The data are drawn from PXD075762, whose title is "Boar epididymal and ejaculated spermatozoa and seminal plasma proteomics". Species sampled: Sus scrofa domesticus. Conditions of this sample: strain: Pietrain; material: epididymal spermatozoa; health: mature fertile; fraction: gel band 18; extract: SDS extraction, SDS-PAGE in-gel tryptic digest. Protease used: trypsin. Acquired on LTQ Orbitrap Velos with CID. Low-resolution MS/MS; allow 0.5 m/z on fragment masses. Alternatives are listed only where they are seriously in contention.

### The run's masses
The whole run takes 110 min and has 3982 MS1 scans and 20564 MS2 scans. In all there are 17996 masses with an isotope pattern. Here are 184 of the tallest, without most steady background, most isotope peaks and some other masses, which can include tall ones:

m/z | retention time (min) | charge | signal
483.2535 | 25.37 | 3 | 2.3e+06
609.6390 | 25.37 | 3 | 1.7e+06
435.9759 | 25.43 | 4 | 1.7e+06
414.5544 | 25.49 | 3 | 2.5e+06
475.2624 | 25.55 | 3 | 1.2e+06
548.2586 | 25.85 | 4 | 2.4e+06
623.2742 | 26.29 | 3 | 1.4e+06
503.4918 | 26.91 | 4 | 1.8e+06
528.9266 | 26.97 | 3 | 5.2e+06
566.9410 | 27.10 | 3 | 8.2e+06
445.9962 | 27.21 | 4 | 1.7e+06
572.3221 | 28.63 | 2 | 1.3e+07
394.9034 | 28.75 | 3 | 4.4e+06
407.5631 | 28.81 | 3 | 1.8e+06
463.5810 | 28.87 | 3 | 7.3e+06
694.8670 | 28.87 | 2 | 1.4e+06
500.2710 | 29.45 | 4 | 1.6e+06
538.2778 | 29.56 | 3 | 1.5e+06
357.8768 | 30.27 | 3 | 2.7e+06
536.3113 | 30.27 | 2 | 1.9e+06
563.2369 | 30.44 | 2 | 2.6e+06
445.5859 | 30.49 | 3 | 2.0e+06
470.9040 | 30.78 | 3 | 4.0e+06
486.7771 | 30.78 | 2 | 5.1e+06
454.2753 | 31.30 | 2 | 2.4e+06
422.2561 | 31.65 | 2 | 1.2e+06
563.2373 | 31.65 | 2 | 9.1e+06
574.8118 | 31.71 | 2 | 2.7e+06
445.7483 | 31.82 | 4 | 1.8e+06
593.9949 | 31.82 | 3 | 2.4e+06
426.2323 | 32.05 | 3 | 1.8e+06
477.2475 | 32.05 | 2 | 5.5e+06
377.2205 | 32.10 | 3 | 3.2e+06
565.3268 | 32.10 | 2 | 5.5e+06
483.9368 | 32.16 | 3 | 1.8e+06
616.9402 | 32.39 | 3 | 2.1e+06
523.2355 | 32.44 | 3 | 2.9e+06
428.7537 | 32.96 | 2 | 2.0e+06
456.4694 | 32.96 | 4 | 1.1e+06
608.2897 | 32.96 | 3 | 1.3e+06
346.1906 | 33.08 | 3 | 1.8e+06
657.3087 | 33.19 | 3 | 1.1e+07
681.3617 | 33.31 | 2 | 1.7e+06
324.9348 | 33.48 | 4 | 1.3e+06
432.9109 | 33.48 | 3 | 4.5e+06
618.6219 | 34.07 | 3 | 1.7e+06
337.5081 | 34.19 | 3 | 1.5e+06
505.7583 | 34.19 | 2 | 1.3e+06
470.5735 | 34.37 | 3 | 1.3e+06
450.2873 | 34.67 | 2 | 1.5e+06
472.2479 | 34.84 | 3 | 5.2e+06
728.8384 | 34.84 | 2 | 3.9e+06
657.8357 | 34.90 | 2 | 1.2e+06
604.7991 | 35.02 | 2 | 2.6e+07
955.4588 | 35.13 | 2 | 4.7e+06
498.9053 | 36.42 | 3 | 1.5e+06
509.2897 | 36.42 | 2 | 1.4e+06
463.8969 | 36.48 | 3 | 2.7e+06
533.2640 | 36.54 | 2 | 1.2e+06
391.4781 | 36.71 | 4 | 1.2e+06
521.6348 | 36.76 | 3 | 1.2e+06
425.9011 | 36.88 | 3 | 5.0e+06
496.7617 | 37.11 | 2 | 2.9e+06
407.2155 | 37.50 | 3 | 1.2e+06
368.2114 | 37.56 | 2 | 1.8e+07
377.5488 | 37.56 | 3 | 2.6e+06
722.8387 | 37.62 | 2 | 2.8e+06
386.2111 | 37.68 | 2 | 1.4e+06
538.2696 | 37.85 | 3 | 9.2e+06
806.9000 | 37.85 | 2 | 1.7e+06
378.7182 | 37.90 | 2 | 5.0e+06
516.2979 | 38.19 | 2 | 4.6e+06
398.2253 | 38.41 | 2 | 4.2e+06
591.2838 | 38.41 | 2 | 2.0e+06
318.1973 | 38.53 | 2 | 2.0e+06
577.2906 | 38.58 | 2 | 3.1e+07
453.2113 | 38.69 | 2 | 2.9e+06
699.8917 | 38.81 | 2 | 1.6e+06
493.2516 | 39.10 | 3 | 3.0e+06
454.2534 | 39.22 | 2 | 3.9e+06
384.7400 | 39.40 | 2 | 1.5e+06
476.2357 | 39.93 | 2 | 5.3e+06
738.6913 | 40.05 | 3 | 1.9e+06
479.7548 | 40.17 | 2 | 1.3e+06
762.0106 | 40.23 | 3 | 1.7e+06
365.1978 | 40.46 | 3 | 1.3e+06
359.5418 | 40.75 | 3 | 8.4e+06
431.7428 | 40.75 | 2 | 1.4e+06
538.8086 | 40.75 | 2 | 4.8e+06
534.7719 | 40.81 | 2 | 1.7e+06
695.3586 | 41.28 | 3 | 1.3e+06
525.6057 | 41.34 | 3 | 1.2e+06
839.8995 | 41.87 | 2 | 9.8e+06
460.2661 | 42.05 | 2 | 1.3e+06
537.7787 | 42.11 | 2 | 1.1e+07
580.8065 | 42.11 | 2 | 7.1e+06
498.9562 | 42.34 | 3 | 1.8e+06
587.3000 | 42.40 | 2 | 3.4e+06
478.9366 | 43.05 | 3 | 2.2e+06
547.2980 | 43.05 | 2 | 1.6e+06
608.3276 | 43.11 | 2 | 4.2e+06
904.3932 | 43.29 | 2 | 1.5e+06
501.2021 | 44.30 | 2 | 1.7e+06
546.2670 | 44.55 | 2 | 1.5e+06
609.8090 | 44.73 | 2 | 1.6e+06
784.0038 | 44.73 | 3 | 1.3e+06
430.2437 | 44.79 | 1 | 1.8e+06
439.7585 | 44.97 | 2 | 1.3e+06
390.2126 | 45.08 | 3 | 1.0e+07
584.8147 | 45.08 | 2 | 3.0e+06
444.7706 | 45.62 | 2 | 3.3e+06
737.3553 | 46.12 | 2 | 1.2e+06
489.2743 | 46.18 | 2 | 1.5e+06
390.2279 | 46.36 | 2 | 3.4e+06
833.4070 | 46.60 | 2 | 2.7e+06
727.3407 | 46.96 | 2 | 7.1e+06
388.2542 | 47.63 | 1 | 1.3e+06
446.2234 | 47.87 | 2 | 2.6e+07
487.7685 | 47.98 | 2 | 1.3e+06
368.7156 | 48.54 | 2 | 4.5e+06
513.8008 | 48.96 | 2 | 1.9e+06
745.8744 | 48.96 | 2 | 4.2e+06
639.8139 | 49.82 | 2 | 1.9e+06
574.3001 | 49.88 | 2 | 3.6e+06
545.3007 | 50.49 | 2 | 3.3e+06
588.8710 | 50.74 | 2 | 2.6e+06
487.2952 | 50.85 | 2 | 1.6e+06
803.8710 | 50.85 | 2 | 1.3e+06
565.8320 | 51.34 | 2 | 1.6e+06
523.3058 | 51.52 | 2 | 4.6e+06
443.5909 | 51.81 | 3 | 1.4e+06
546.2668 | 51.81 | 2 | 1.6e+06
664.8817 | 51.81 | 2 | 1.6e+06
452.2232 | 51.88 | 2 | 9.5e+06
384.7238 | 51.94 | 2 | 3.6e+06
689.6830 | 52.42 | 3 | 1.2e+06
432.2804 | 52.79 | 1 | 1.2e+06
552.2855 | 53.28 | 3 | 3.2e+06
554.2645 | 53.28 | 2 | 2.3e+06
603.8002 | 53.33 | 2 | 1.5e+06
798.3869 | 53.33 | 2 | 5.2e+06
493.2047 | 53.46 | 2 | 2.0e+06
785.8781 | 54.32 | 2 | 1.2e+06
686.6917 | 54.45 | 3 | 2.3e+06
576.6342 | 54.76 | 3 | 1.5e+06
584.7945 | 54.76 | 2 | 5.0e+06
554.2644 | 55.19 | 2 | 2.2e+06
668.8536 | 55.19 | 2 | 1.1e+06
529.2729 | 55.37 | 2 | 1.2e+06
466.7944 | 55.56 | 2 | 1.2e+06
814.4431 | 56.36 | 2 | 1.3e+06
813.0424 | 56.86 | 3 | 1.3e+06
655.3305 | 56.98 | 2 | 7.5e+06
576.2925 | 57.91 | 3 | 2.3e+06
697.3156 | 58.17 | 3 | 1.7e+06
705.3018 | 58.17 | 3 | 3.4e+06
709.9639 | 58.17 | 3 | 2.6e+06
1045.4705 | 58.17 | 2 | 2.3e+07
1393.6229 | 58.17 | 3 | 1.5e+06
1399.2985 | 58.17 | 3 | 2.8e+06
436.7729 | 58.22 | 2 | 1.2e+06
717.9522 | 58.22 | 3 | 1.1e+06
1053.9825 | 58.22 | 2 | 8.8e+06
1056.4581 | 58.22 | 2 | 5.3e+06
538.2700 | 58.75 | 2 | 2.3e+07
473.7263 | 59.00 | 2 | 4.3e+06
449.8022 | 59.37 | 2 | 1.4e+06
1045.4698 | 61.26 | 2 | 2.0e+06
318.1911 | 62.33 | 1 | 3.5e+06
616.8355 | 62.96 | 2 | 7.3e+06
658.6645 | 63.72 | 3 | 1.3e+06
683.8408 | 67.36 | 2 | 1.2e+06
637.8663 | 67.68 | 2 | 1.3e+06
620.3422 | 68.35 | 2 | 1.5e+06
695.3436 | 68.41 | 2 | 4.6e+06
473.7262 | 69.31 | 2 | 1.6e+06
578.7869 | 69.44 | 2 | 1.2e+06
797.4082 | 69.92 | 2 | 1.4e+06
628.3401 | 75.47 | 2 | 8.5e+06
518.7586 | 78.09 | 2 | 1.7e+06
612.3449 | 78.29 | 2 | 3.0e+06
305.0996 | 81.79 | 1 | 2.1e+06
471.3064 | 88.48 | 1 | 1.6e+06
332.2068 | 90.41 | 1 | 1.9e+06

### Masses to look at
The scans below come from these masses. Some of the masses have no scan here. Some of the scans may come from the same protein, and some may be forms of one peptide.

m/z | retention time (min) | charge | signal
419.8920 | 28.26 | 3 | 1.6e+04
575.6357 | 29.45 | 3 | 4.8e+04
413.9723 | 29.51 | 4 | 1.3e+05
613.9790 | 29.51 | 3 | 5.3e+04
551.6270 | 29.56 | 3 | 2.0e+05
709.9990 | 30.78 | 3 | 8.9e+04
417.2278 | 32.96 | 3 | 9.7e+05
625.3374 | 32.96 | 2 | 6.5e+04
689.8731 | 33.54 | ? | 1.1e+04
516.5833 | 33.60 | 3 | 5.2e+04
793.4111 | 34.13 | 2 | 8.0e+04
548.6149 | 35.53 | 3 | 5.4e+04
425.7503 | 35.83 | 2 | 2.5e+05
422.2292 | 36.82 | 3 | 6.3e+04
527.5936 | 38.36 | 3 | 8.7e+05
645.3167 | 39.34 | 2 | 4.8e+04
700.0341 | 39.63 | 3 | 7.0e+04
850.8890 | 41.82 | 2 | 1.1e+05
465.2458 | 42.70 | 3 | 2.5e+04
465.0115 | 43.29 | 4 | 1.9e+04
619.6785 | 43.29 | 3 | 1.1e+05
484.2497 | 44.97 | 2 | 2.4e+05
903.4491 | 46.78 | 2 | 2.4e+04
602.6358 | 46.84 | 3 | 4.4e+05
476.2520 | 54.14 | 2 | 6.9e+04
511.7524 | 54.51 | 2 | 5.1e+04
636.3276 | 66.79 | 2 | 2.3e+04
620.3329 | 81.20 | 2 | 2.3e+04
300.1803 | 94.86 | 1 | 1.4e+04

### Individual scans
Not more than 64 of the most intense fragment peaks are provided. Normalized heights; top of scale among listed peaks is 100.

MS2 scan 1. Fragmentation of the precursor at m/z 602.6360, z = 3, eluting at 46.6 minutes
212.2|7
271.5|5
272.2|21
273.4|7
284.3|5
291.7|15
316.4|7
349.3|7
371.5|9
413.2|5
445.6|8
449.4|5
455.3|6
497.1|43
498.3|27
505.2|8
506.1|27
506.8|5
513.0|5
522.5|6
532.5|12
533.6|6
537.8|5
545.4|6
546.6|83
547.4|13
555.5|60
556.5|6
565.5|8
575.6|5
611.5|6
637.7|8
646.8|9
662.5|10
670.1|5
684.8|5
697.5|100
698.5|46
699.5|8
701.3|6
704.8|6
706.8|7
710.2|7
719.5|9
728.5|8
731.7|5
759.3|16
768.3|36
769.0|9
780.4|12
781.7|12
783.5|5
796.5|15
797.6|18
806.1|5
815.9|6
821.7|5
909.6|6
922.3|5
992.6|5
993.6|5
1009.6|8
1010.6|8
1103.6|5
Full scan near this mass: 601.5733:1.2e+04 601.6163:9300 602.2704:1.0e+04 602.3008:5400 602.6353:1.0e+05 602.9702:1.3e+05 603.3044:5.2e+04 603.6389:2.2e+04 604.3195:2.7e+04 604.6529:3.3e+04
Best candidate: RNPEPWETVDPNVPR 99%
From: Normal mucosa of esophagus-specific gene 1 protein (A0A8D1GCT8)
Fragment matches:
- y2, 272.2
- y3, 371.5
- y5++, 291.7
- y6, 697.5
- y6++, 349.3
- y7, 796.5
- y8++, 449.4
- b6, 780.4
- b7, 909.6
- b7++, 455.3
- b8++, 506.1
- b9++, 555.5
- b8-H2O, 992.6
- b8-NH3, 993.6
- b9-H2O++, 546.6
- b8-H2O++ or b4, 497.1
- b13++ or y13++, 768.3
- y6 13C, 698.5

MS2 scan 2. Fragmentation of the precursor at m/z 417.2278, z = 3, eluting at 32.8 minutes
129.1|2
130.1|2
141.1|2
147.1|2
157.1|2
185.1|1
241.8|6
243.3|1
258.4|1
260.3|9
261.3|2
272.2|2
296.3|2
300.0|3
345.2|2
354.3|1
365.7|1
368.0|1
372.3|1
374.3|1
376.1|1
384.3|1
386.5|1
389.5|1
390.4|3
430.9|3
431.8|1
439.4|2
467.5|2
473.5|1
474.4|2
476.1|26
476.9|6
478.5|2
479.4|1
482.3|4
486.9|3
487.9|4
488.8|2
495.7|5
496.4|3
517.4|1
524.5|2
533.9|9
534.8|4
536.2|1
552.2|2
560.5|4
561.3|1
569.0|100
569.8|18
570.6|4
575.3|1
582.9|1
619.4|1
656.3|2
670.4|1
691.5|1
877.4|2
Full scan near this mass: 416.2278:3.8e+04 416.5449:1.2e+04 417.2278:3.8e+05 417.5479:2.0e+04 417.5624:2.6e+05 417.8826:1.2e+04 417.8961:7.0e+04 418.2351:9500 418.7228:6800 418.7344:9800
Best candidate: IWRYNQELK 99%
From: Mitochondrial pyruvate carrier (MPC2, A0A8D0ING5)
Fragment matches:
- y1, 147.1
- y2, 260.3
- y7++, 476.1
- y8++, 569.0
- b2, 300.0
- b7++, 495.7
- y1-H2O, 129.1
- y1-NH3, 130.1
- b7-H2O++, 486.9
- a2, 272.2

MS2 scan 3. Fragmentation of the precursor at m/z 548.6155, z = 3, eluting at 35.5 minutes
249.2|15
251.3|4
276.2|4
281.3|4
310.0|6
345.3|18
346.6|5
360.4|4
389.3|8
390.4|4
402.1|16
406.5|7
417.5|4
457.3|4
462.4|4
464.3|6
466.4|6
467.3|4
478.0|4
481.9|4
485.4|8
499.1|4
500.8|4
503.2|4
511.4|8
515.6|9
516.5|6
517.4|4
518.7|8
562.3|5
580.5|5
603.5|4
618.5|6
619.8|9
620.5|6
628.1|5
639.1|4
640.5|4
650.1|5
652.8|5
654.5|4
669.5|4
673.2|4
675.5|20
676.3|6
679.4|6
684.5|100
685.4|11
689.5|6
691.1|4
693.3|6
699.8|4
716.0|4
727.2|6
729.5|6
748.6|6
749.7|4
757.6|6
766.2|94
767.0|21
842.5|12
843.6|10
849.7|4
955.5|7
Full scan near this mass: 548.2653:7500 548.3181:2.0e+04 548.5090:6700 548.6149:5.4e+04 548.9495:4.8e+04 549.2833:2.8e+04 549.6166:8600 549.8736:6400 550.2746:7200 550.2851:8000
Best candidate: IYERC(+47.98)ELATKLEK 85%
From: Sperm acrosome associated 5 (SPACA5, D5K891)
Fragment matches:
- y2, 276.2
- y3, 389.3
- y5, 618.5
- y6, 689.5
- y6++, 345.3
- y7++, 402.1
- y8++, 466.4
- y11++, 684.5
- y12++, 766.2
- y12+++, 511.4
- b4, 562.3
- b6, 842.5
- b7, 955.5
- y11-H2O++, 675.5
- a2, 249.2

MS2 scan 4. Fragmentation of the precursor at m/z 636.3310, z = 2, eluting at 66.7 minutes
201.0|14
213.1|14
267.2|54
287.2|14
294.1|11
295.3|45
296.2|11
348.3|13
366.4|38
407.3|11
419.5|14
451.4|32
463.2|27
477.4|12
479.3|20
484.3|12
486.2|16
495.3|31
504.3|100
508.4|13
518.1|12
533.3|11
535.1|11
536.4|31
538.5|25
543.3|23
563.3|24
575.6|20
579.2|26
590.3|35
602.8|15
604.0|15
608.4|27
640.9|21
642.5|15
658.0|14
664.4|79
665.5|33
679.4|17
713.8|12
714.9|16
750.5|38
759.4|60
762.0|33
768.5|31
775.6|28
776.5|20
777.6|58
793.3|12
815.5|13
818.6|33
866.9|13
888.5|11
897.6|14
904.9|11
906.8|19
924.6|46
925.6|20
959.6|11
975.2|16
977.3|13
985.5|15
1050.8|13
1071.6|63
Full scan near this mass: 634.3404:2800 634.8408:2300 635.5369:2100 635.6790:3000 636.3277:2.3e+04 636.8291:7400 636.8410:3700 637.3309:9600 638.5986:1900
Best candidate: none found

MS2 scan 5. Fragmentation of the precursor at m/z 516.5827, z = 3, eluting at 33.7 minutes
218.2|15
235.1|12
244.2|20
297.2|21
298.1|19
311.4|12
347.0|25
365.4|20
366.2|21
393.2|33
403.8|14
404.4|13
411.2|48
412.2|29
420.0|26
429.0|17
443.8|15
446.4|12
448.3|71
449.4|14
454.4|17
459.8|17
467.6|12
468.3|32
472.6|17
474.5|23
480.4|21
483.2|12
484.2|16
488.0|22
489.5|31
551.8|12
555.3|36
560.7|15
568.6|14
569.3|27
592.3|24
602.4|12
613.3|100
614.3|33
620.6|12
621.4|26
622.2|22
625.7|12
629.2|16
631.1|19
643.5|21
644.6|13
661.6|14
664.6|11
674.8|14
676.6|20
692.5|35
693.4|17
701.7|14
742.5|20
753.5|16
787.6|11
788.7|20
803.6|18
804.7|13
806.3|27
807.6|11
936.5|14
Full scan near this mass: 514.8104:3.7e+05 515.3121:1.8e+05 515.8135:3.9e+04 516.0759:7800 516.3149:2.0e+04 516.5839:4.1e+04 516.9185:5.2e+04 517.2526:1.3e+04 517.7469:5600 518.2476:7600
Best candidate: C(+57.02)LHPLANETFM(+15.99)AK 99%
From: Four and a half LIM domains protein 1 (F6PXR6)
Fragment matches:
- y2, 218.2
- y3, 365.4
- y5, 613.3
- y6, 742.5
- y7++, 429.0
- y10++, 569.3
- b3, 411.2
- b5, 621.4
- b5++, 311.4
- b7, 806.3
- b7++, 403.8
- b8++, 468.3
- b10++, 592.3
- b12++, 701.7
- b3-H2O, 393.2
- b6 or b12-H2O++, 692.5
- y5 13C, 614.3

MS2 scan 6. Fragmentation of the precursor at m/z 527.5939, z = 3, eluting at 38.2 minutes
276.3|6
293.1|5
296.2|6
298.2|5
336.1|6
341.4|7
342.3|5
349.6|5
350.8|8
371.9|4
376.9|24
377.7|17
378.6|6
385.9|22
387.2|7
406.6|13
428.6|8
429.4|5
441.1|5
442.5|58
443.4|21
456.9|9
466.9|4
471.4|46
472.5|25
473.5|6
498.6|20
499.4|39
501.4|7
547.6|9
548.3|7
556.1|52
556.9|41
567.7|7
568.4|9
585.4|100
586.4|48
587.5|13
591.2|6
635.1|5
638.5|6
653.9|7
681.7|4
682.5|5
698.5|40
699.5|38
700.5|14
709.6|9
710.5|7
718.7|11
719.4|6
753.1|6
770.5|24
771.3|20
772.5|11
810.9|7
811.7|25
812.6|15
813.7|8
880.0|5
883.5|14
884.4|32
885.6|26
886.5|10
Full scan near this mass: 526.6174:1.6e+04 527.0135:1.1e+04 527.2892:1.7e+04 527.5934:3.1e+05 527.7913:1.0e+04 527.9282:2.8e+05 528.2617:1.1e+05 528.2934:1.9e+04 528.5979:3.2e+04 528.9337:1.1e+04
Best candidate: unidentified

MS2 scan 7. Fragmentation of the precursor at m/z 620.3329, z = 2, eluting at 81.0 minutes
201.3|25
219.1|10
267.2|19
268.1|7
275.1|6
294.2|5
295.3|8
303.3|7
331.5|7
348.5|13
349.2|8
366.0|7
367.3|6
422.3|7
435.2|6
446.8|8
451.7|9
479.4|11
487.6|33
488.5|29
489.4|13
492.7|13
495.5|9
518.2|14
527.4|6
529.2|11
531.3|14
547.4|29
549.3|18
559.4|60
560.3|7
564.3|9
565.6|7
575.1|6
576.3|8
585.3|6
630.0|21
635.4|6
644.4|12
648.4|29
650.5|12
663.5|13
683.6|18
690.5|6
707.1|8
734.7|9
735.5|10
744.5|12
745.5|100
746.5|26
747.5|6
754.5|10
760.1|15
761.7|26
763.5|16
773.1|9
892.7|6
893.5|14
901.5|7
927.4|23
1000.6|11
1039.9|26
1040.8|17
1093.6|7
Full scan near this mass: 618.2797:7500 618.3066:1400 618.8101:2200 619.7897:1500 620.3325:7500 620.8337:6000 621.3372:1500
Best candidate: TVFFWAPIMK 99%
From: Mitochondrial pyruvate carrier (MPC2, A0A8D0ING5)
Fragment matches:
- y5, 559.4
- y6, 745.5
- y7, 892.7
- y8, 1039.9
- b2, 201.3
- b3, 348.5
- b4, 495.5
- b9, 1093.6
- b5-H2O, 663.5
- b6-H2O, 734.7
- y5 13C, 560.3
- y6 13C, 746.5
- y8 13C, 1040.8

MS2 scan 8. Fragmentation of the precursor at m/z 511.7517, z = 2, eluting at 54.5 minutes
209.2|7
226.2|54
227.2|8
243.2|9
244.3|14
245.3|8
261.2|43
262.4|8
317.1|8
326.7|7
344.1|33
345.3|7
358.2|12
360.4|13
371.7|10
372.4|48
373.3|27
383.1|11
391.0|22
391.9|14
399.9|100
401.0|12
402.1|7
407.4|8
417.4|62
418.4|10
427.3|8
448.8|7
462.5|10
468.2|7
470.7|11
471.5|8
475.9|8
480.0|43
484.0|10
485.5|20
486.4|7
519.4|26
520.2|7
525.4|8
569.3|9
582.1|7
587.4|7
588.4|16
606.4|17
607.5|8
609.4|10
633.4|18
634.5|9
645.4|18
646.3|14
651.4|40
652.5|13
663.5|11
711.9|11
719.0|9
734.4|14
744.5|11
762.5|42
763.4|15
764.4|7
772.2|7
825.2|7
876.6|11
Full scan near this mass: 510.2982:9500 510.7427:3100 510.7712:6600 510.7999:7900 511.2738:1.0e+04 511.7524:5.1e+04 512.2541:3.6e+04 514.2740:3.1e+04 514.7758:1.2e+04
Best candidate: (-17.03)-QLFM(+15.99)SGVNK 99%
From: ADP/ATP translocase (SLC25A31, F1RRA6)
Fragment matches:
- y2, 261.2
- y3, 360.4
- y4, 417.4
- y4++, 209.2
- y6, 651.4
- y7++, 399.9
- b3, 372.4
- b4, 519.4
- b5, 606.4
- b6, 663.5
- b7, 762.5
- b8, 876.6
- y2-H2O, 243.2
- y2-NH3, 244.3
- y6-H2O, 633.4
- b5-H2O, 588.4
- b6-H2O, 645.4
- b7-H2O, 744.5
- y4 13C, 418.4
- b4 13C, 520.2
- b5 13C, 607.5
- y6-H2O 13C, 634.5
- y6 13C, 652.5
- b7 13C, 763.4

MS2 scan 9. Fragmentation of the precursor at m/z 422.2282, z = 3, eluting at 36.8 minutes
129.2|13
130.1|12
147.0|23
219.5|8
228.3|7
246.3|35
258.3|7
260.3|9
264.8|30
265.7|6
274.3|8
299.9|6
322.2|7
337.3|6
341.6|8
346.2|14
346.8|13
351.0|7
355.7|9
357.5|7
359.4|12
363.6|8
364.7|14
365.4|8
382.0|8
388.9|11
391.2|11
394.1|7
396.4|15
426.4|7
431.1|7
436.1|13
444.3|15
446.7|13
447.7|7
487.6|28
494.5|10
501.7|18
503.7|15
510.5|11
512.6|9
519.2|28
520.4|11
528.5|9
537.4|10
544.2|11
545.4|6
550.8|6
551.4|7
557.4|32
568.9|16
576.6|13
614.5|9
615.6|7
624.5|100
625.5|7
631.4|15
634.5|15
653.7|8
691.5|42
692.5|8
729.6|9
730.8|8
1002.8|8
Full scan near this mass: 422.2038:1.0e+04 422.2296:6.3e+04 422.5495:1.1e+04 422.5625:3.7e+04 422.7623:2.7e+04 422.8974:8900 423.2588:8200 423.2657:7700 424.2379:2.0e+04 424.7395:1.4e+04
Best candidate: QFKGLGDC(+57.02)IVK 99%
From: ADP/ATP translocase (SLC25A31, F1RRA6)
Fragment matches:
- y1, 147.0
- y2, 246.3
- y3, 359.4
- y4, 519.2
- y4++, 260.3
- y5, 634.5
- y6, 691.5
- y6++, 346.2
- y10++, 568.9
- b6, 631.4
- b9++, 510.5
- y1-H2O, 129.2
- y2-H2O, 228.3
- y6-H2O++, 337.3
- b2-H2O, 258.3
- b4-NH3, 444.3
- b10-H2O++, 550.8
- y4 13C, 520.4
- y6 13C, 692.5

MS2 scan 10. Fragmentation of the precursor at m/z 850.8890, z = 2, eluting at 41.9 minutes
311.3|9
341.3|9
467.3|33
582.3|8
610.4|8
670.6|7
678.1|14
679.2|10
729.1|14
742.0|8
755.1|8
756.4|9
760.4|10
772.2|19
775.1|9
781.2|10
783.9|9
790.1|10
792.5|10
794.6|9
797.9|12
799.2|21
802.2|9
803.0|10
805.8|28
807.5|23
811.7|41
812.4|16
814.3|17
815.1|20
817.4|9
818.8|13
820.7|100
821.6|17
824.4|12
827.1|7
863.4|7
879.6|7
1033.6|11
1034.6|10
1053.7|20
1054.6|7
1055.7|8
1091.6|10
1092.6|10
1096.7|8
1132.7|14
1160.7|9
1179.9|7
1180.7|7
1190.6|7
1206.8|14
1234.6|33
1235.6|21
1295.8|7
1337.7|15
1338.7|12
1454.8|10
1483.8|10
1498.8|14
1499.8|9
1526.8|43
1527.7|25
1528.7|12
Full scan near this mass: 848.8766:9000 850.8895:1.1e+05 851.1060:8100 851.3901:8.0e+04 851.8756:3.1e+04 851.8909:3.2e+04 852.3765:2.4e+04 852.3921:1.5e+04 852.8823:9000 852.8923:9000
Best candidate: MAM(+31.99)EGEILFSGGRDR 25%; else M(+31.99)AMEGEILFSGGRDR 15%
Positional isomers that this scan does not fully resolve.
From: Carbonic anhydrase 9 (CREB3, A0A8D1YXA2), if the peptide is right
Fragment matches, taking the likeliest candidate:
- y7, 794.6
- y11, 1206.8
- y13, 1498.8
- b14, 1526.8
- y10-NH3, 1132.7
- a4, 467.3
- a8, 879.6
- y13 13C, 1499.8
- b14 13C, 1527.7

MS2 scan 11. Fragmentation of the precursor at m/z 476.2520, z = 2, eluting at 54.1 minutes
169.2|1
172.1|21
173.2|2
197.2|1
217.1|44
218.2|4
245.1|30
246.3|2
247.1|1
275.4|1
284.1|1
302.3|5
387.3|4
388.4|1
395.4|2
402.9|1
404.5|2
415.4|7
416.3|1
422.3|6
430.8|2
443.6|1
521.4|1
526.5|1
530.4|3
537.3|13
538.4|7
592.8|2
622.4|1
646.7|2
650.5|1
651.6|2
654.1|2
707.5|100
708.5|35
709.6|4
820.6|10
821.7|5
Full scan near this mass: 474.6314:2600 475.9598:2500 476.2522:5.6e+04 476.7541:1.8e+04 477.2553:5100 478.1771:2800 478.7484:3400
Best candidate: MLGIDFQK 99%
From: Cytochrome c oxidase subunit (COX6B2, A0A8D0ZCX2)
Fragment matches:
- y3, 422.3
- y4, 537.3
- y6, 707.5
- y7, 820.6
- b2, 245.1
- b3, 302.3
- b4, 415.4
- b5, 530.4
- a2, 217.1
- a4, 387.3
- b4 13C, 416.3
- y6 13C, 708.5
- y7 13C, 821.7

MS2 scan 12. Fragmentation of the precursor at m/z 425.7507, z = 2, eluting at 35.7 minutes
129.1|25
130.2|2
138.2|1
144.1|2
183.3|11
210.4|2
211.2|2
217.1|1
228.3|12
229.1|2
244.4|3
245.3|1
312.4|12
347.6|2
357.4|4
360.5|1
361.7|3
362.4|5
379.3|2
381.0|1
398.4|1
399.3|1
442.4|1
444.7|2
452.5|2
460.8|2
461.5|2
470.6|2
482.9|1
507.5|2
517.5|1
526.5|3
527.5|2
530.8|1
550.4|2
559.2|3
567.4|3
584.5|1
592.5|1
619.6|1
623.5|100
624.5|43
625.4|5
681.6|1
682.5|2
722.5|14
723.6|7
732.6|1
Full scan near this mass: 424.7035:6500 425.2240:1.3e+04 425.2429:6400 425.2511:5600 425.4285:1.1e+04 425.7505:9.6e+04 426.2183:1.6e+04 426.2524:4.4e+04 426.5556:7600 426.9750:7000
Best candidate: KVPFFGR 99%
From: Prokineticin 2 (PROK2, A0A4X1VA03)
Fragment matches:
- y3, 379.3
- y4, 526.5
- y5, 623.5
- y5++, 312.4
- y6, 722.5
- y6++, 361.7
- b2, 228.3
- b2-H2O, 210.4
- y5 13C, 624.5
- y6 13C, 723.6

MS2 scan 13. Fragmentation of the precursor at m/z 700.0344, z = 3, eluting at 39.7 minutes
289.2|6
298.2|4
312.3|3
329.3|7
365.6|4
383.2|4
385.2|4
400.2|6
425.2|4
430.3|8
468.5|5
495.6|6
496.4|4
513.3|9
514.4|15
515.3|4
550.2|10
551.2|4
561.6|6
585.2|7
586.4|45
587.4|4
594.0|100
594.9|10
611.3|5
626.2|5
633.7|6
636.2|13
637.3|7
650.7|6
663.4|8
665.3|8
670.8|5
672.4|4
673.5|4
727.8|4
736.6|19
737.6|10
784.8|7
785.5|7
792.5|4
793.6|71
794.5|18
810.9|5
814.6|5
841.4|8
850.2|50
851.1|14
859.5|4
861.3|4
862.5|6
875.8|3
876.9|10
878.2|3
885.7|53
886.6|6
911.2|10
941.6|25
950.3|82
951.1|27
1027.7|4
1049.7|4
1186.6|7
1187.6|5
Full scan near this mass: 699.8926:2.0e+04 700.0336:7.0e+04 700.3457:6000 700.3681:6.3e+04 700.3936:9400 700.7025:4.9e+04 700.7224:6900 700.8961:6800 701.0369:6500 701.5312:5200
Best candidate: AQEAINNSVGSPASIKLENR 99%
From: Outer dynein arm-docking complex subunit 4 (A0A8D1T7N7)
Fragment matches:
- y2, 289.2
- y7, 859.5
- y9, 1027.7
- y11++, 586.4
- y12++, 636.2
- y14++, 736.6
- y15++, 793.6
- y16++, 850.2
- y17++, 885.7
- y18++, 950.3
- b3, 329.3
- b5, 513.3
- b4-NH3, 383.2
- y9++ or y4-NH3, 514.4
- y17-H2O++ or y17-NH3++, 876.9

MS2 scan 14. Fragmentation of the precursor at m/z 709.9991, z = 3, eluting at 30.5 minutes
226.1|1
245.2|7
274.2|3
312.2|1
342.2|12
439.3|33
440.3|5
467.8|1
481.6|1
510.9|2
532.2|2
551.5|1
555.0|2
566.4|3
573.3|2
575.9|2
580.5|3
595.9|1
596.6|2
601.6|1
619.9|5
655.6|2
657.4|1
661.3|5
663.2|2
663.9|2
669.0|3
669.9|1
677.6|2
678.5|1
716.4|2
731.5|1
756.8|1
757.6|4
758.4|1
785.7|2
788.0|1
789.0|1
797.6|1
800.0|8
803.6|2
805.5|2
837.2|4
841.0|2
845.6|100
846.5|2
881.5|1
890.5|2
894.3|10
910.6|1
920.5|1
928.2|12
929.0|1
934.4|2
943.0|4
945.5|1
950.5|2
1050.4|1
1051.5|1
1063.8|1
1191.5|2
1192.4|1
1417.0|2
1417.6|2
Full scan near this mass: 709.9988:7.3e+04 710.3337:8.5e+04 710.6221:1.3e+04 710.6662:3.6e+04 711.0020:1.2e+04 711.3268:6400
Best candidate: LC(+57.02)PKPC(+57.02)PPKC(+57.02)PPPC(+57.02)PPPE 99%
From: Late cornified envelope like proline rich 1 (LELP1, A0A8W4FDE8)
Fragment matches:
- y2, 245.2
- y3, 342.2
- y4, 439.3
- y8, 890.5
- y16++, 928.2
- b2, 274.2
- b10++, 619.9
- b14++, 845.6
- b15++, 894.3
- y4 13C, 440.3

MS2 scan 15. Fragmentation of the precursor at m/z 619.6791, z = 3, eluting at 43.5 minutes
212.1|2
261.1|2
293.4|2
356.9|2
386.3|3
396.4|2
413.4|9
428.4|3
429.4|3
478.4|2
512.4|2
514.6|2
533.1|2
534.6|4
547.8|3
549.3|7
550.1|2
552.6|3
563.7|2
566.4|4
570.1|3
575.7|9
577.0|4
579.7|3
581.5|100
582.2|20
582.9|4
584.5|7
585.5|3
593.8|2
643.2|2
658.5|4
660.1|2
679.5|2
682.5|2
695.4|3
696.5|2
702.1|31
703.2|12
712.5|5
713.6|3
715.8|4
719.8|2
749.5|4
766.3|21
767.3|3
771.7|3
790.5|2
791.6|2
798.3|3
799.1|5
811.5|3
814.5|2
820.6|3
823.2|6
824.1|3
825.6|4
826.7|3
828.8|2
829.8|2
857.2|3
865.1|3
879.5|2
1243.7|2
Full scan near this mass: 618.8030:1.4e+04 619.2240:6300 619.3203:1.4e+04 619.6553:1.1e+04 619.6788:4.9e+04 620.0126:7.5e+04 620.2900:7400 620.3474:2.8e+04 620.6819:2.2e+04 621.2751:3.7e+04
Best candidate: DPNKSTFLEIQRPLAK 99%
From: Sperm acrosome associated 7 (SPACA7, A0A287AFA6)
Fragment matches:
- y4, 428.4
- y5, 584.5
- y6, 712.5
- y7, 825.6
- y7++, 413.4
- y9++, 534.6
- y11++, 658.5
- y12++, 702.1
- y13++, 766.3
- y14++, 823.2
- y15+++, 581.5
- b6, 643.2
- b7, 790.5
- b14++, 820.6
- y5-H2O, 566.4
- y6-NH3, 695.4
- y15-H2O+++, 575.7
- y5 13C, 585.5
- y6-NH3 13C, 696.5
- y6 13C, 713.6

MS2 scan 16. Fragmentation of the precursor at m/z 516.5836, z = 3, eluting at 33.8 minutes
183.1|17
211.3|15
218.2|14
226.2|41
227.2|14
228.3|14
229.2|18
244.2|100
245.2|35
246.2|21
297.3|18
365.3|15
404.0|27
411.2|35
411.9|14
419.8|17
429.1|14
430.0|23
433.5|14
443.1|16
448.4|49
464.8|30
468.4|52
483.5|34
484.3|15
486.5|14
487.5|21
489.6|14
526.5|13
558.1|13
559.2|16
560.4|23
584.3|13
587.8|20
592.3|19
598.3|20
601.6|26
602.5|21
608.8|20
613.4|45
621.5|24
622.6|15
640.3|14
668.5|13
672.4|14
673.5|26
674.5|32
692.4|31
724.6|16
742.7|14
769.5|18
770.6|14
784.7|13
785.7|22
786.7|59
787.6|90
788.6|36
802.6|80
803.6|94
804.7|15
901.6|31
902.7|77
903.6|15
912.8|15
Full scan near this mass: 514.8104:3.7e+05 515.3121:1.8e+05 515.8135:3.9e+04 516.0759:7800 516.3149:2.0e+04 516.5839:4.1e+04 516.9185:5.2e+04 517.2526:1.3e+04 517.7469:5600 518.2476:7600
Same precursor as scan 5 and at about the same time. The peaks in common include scan 5's b5, b7++, b8++, b10++, y2, y3, y5 and y7++.
Best candidate: C(+57.02)LHPLANETFM(+15.99)AK 95%
From: Four and a half LIM domains protein 1 (F6PXR6)
Fragment matches:
- y2, 218.2
- y3, 365.3
- y5, 613.4
- y7++, 429.1
- b3, 411.2
- b5, 621.5
- b6, 692.4
- b7++, 404.0
- b8++, 468.4
- b10++, 592.3

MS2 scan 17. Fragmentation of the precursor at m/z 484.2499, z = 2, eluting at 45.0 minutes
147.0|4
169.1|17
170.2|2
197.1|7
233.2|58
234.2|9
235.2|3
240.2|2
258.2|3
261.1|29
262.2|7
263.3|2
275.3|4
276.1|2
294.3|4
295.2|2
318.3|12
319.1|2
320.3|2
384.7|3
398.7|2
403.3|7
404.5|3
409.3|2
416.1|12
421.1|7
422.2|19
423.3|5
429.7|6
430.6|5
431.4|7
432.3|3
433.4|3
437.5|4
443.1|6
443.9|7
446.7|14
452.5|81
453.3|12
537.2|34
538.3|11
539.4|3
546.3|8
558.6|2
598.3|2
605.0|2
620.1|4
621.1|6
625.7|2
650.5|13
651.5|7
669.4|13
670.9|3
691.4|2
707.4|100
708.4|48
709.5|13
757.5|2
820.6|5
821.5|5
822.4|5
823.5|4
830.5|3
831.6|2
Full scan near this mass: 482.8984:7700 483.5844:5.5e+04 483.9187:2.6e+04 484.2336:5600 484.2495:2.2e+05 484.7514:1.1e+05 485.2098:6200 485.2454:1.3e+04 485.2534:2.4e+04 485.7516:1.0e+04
Against scan 11, this peptide measures about 16.00 Da heavier. Recurring here: scan 11's y3, y4, y6 and y7. Shifted by that mass: that scan's b2 to 261.1, b3 to 318.3, b4 to 431.4, b5 to 546.3.
Best candidate: M(+15.99)LGIDFQK 99%
From: Cytochrome c oxidase subunit (COX6B2, A0A8D0ZCX2)
Fragment matches:
- y1, 147.0
- y2, 275.3
- y3, 422.2
- y4, 537.2
- y5, 650.5
- y6, 707.4
- y7, 820.6
- b2, 261.1
- b3, 318.3
- b4, 431.4
- b5, 546.3
- b7, 821.5
- y2-NH3, 258.2
- a2, 233.2
- y3 13C, 423.3
- y4 13C, 538.3
- y5 13C, 651.5
- y6 13C, 708.4

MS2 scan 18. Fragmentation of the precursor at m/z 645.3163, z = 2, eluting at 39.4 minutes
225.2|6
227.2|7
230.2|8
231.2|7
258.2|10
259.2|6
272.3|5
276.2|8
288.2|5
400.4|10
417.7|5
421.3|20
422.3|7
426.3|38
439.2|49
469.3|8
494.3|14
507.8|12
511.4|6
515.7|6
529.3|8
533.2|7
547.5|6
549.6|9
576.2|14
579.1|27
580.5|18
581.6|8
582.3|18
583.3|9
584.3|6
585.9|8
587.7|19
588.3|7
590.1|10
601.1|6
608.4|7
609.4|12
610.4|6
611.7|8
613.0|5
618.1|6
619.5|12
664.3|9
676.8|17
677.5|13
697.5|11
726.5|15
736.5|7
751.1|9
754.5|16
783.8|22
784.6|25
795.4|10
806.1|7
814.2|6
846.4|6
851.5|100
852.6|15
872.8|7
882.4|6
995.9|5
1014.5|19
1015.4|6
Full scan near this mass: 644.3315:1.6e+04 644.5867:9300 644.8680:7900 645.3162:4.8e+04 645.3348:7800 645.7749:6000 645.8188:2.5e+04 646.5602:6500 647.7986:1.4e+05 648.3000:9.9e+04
Best candidate: QFYPGAPEAGRP 99%
From: Malonate--CoA ligase ACSF3, mitochondrial (ACSF3, A0A286ZYB0)
Fragment matches:
- y2, 272.3
- y4, 400.4
- y5, 529.3
- y7, 697.5
- y8, 754.5
- y9, 851.5
- y9++, 426.3
- y10, 1014.5
- y10++, 507.8
- b2, 276.2
- b3, 439.2
- b6, 664.3
- y5-H2O, 511.4
- y6-H2O, 608.4
- y8-H2O, 736.5
- b2-H2O, 258.2
- b3-H2O, 421.3
- b5-NH3, 576.2
- y9 13C, 852.6
- y10 13C, 1015.4

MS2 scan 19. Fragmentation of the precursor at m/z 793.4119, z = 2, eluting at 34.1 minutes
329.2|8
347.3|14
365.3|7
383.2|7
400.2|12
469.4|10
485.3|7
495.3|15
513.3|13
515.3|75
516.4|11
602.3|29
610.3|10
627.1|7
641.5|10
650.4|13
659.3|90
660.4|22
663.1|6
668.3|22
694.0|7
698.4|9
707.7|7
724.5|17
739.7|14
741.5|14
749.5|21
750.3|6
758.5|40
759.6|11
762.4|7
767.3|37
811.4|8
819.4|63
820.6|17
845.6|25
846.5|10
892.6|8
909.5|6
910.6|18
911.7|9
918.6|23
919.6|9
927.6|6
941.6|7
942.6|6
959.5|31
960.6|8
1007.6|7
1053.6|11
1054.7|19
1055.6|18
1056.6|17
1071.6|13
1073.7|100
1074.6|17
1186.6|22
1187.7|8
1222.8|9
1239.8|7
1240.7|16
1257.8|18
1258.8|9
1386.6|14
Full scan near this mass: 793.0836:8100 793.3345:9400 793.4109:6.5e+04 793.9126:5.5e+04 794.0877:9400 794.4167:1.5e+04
Compared with scan 13, this peptide measures about 512.27 Da lighter. Recurring here: scan 13's b3 and b5. Moved by the same mass, divided by the ion's charge: scan 13's y7 to 347.3 (y3 here), y9 to 515.3 (y5 here), y18++ to 694.0 (y14++ here).
Best candidate: AQEAINNSVGSPASIK 99%
From: Outer dynein arm-docking complex subunit 4 (A0A8D1T7N7)
Fragment matches:
- y3, 347.3
- y5, 515.3
- y6, 602.3
- y7, 659.3
- y8, 758.5
- y9, 845.6
- y10, 959.5
- y11, 1073.7
- y12, 1186.6
- y13, 1257.8
- y14, 1386.6
- y14++, 694.0
- b3, 329.2
- b4, 400.2
- b5, 513.3
- b6, 627.1
- b9, 927.6
- b11, 1071.6
- y7-H2O, 641.5
- y10-H2O, 941.6
- y13-NH3, 1240.7
- b4-NH3, 383.2
- b5-H2O, 495.3
- b6-NH3, 610.3
- b7-NH3, 724.5
- b8-NH3, 811.4
- b9-H2O, 909.5
- b9-NH3, 910.6
- b11-H2O, 1053.6
- a5, 485.3
- b7 or y8-NH3, 741.5
- y5 13C, 516.4
- y7 13C, 660.4
- y8 13C, 759.6
- y9 13C, 846.5
- b9-NH3 13C, 911.7
- y10 13C, 960.6
- y11 13C, 1074.6
- y12 13C, 1187.7
- y13 13C, 1258.8

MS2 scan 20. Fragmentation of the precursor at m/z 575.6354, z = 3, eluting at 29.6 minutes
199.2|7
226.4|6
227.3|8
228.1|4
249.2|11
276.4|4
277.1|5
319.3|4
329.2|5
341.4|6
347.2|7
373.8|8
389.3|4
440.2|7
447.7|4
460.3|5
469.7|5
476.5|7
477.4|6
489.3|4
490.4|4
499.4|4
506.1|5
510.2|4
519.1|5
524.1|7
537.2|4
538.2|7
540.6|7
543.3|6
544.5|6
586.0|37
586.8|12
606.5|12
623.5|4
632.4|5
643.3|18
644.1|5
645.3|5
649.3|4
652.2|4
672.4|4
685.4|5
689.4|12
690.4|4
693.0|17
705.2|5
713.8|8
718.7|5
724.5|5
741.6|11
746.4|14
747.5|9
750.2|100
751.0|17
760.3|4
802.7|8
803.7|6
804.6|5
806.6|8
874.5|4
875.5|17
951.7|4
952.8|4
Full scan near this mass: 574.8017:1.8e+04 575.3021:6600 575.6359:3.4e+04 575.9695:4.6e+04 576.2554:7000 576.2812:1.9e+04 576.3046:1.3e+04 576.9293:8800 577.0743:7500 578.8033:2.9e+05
Best candidate: ILNVDPKAQPGDNSTR 99%
From: Cilia- and flagella-associated protein 299 (CFAP299, A0A4X1T0G7)
Fragment matches:
- y6, 649.3
- y7, 746.4
- y8, 874.5
- y11++, 586.0
- y12++, 643.3
- y13++, 693.0
- y14++, 750.2
- y15++, 806.6
- b2, 227.3
- b3, 341.4
- b4, 440.2

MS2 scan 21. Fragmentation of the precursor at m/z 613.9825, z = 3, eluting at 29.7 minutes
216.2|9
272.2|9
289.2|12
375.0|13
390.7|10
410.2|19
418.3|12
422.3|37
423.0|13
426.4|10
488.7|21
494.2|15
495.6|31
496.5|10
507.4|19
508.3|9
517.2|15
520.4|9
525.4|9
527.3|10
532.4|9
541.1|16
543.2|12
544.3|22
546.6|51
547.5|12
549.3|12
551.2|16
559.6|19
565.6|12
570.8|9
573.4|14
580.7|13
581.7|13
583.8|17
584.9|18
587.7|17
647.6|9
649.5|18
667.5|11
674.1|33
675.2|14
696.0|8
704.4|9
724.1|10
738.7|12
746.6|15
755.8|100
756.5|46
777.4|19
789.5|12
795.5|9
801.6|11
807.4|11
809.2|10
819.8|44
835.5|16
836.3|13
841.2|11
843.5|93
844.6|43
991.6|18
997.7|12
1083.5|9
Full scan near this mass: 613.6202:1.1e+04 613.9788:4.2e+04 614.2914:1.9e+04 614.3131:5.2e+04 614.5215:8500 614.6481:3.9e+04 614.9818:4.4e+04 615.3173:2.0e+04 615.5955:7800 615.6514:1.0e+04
Best candidate: TTKYEVQFPAEKENR 90%
From: Sperm acrosome associated 7 (SPACA7, A0A287AFA6)
Fragment matches:
- y2, 289.2
- y3, 418.3
- y7, 843.5
- y7++, 422.3
- y8++, 495.6
- y11++, 674.1
- y12++, 755.8
- y13++, 819.8
- b4, 494.2
- b8, 997.7
- y2-NH3, 272.2
- b6-H2O, 704.4
- y4 or y13+++, 546.6
- y6 or y12-H2O++, 746.6
- y7 13C, 844.6

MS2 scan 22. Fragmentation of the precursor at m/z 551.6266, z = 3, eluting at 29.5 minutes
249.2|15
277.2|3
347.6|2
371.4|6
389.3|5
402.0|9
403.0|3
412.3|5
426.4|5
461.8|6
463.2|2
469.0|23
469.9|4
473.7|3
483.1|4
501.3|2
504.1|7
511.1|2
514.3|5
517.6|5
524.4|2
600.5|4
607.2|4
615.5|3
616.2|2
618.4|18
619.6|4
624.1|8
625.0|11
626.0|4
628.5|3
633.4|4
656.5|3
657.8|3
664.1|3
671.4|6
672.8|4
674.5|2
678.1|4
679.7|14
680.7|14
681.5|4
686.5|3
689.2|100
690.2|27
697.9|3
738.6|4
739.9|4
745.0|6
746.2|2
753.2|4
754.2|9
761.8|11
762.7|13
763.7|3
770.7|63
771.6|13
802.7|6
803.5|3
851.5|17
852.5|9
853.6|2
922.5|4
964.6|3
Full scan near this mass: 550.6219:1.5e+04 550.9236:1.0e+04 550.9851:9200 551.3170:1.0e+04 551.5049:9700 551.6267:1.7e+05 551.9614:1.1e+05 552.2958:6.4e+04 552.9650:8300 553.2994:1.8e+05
Compared with scan 3, the neutral mass is about 9.03 Da heavier. The peaks in common include that scan's y3, y5 and y7++. Moved by the same mass, divided by the ion's charge: that scan's b6 to 851.5, b7 to 964.6, y12++ to 770.7.
Best candidate: IYERC(+57.02)ELATKLEK 99%
From: Sperm acrosome associated 5 (SPACA5, D5K891)
Fragment matches:
- y3, 389.3
- y5, 618.4
- y7, 802.7
- y7++, 402.0
- y12++, 770.7
- b2, 277.2
- b6, 851.5
- b7, 964.6
- b12++, 754.2
- a2, 249.2
- b10-H2O++ or y10++, 624.1
- y11++ or b11++, 689.2
- y5 13C, 619.6
- y7 13C, 803.5
- b6 13C, 852.5

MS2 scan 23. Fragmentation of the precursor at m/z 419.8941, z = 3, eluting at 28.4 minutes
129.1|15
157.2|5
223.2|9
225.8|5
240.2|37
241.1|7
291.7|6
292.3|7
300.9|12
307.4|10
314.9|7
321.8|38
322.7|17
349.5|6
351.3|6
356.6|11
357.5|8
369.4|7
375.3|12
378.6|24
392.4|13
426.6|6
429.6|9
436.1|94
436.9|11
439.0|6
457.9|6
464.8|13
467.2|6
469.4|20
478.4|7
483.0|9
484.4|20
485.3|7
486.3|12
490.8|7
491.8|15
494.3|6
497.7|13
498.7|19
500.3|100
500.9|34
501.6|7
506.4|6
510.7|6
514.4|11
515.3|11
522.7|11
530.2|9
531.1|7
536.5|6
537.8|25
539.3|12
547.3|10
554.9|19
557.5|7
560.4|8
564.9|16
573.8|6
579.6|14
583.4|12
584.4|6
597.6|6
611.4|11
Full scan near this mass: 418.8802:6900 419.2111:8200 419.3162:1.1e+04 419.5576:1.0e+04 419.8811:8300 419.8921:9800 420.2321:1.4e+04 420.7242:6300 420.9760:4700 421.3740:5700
Best candidate: EQELEQLIQK 90%
From: EF-hand domain-containing protein (A0A8D1BWD1)
Fragment matches:
- y8++, 500.9
- y9++, 564.9
- b4, 500.3
- b2-H2O, 240.2
- b7++ or y7++, 436.1

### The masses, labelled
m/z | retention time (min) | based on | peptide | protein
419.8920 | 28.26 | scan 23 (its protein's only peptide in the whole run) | EQELEQLIQK | EF-hand domain-containing protein (A0A8D1BWD1) (rests on one peptide)
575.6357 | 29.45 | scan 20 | ILNVDPKAQPGDNSTR | CFAP299
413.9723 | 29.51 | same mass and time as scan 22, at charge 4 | IYERC(+57.02)ELATKLEK | SPACA5
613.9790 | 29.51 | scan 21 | TTKYEVQFPAEKENR | SPACA7
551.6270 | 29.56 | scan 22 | IYERC(+57.02)ELATKLEK | SPACA5
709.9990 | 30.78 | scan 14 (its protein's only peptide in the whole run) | LC(+57.02)PKPC(+57.02)PPKC(+57.02)PPPC(+57.02)PPPE | LELP1 (rests on one peptide)
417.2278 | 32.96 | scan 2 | IWRYNQELK | MPC2
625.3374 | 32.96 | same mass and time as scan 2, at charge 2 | IWRYNQELK | MPC2
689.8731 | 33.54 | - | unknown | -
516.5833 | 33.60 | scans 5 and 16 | C(+57.02)LHPLANETFM(+15.99)AK | Four and a half LIM domains protein 1 (F6PXR6)
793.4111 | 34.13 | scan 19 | AQEAINNSVGSPASIK | Outer dynein arm-docking complex subunit 4 (A0A8D1T7N7)
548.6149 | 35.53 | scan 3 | IYERC(+47.98)ELATKLEK | SPACA5
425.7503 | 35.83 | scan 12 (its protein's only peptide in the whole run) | KVPFFGR | PROK2 (rests on one peptide)
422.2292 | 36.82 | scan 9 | QFKGLGDC(+57.02)IVK | SLC25A31
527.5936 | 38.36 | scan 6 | unknown | -
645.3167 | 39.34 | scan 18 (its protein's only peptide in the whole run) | QFYPGAPEAGRP | ACSF3 (rests on one peptide)
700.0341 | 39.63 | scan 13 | AQEAINNSVGSPASIKLENR | Outer dynein arm-docking complex subunit 4 (A0A8D1T7N7)
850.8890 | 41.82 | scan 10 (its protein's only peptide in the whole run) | MAM(+31.99)EGEILFSGGRDR (only a guess) | CREB3, if the peptide is right (rests on one peptide)
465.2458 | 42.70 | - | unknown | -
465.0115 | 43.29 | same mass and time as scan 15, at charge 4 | DPNKSTFLEIQRPLAK | SPACA7
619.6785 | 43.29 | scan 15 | DPNKSTFLEIQRPLAK | SPACA7
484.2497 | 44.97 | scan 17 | M(+15.99)LGIDFQK | COX6B2
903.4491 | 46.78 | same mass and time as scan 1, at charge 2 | RNPEPWETVDPNVPR | Normal mucosa of esophagus-specific gene 1 protein (A0A8D1GCT8)
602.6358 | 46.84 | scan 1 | RNPEPWETVDPNVPR | Normal mucosa of esophagus-specific gene 1 protein (A0A8D1GCT8)
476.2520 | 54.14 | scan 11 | MLGIDFQK | COX6B2
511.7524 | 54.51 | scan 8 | (-17.03)-QLFM(+15.99)SGVNK | SLC25A31
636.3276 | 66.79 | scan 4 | unknown | -
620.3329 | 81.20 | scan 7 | TVFFWAPIMK | MPC2
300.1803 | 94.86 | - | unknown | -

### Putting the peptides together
- Scans 2 and 7: 2 peptides of Mitochondrial pyruvate carrier (MPC2, A0A8D0ING5). These scans cover residues 40-49 and 114-122 of its 127 residues.
- Scans 8 and 9: 2 peptides of ADP/ATP translocase (SLC25A31, F1RRA6). These scans cover residues 113-121 and 169-179 of its 323 residues.
- Scans 13 and 19: 2 peptides of Outer dynein arm-docking complex subunit 4 (A0A8D1T7N7). These scans cover residues 123-142 of its 689 residues.
- Scans 15 and 21: 2 peptides of Sperm acrosome associated 7 (SPACA7, A0A287AFA6). These scans cover residues 242-257 and 280-294 of its 353 residues.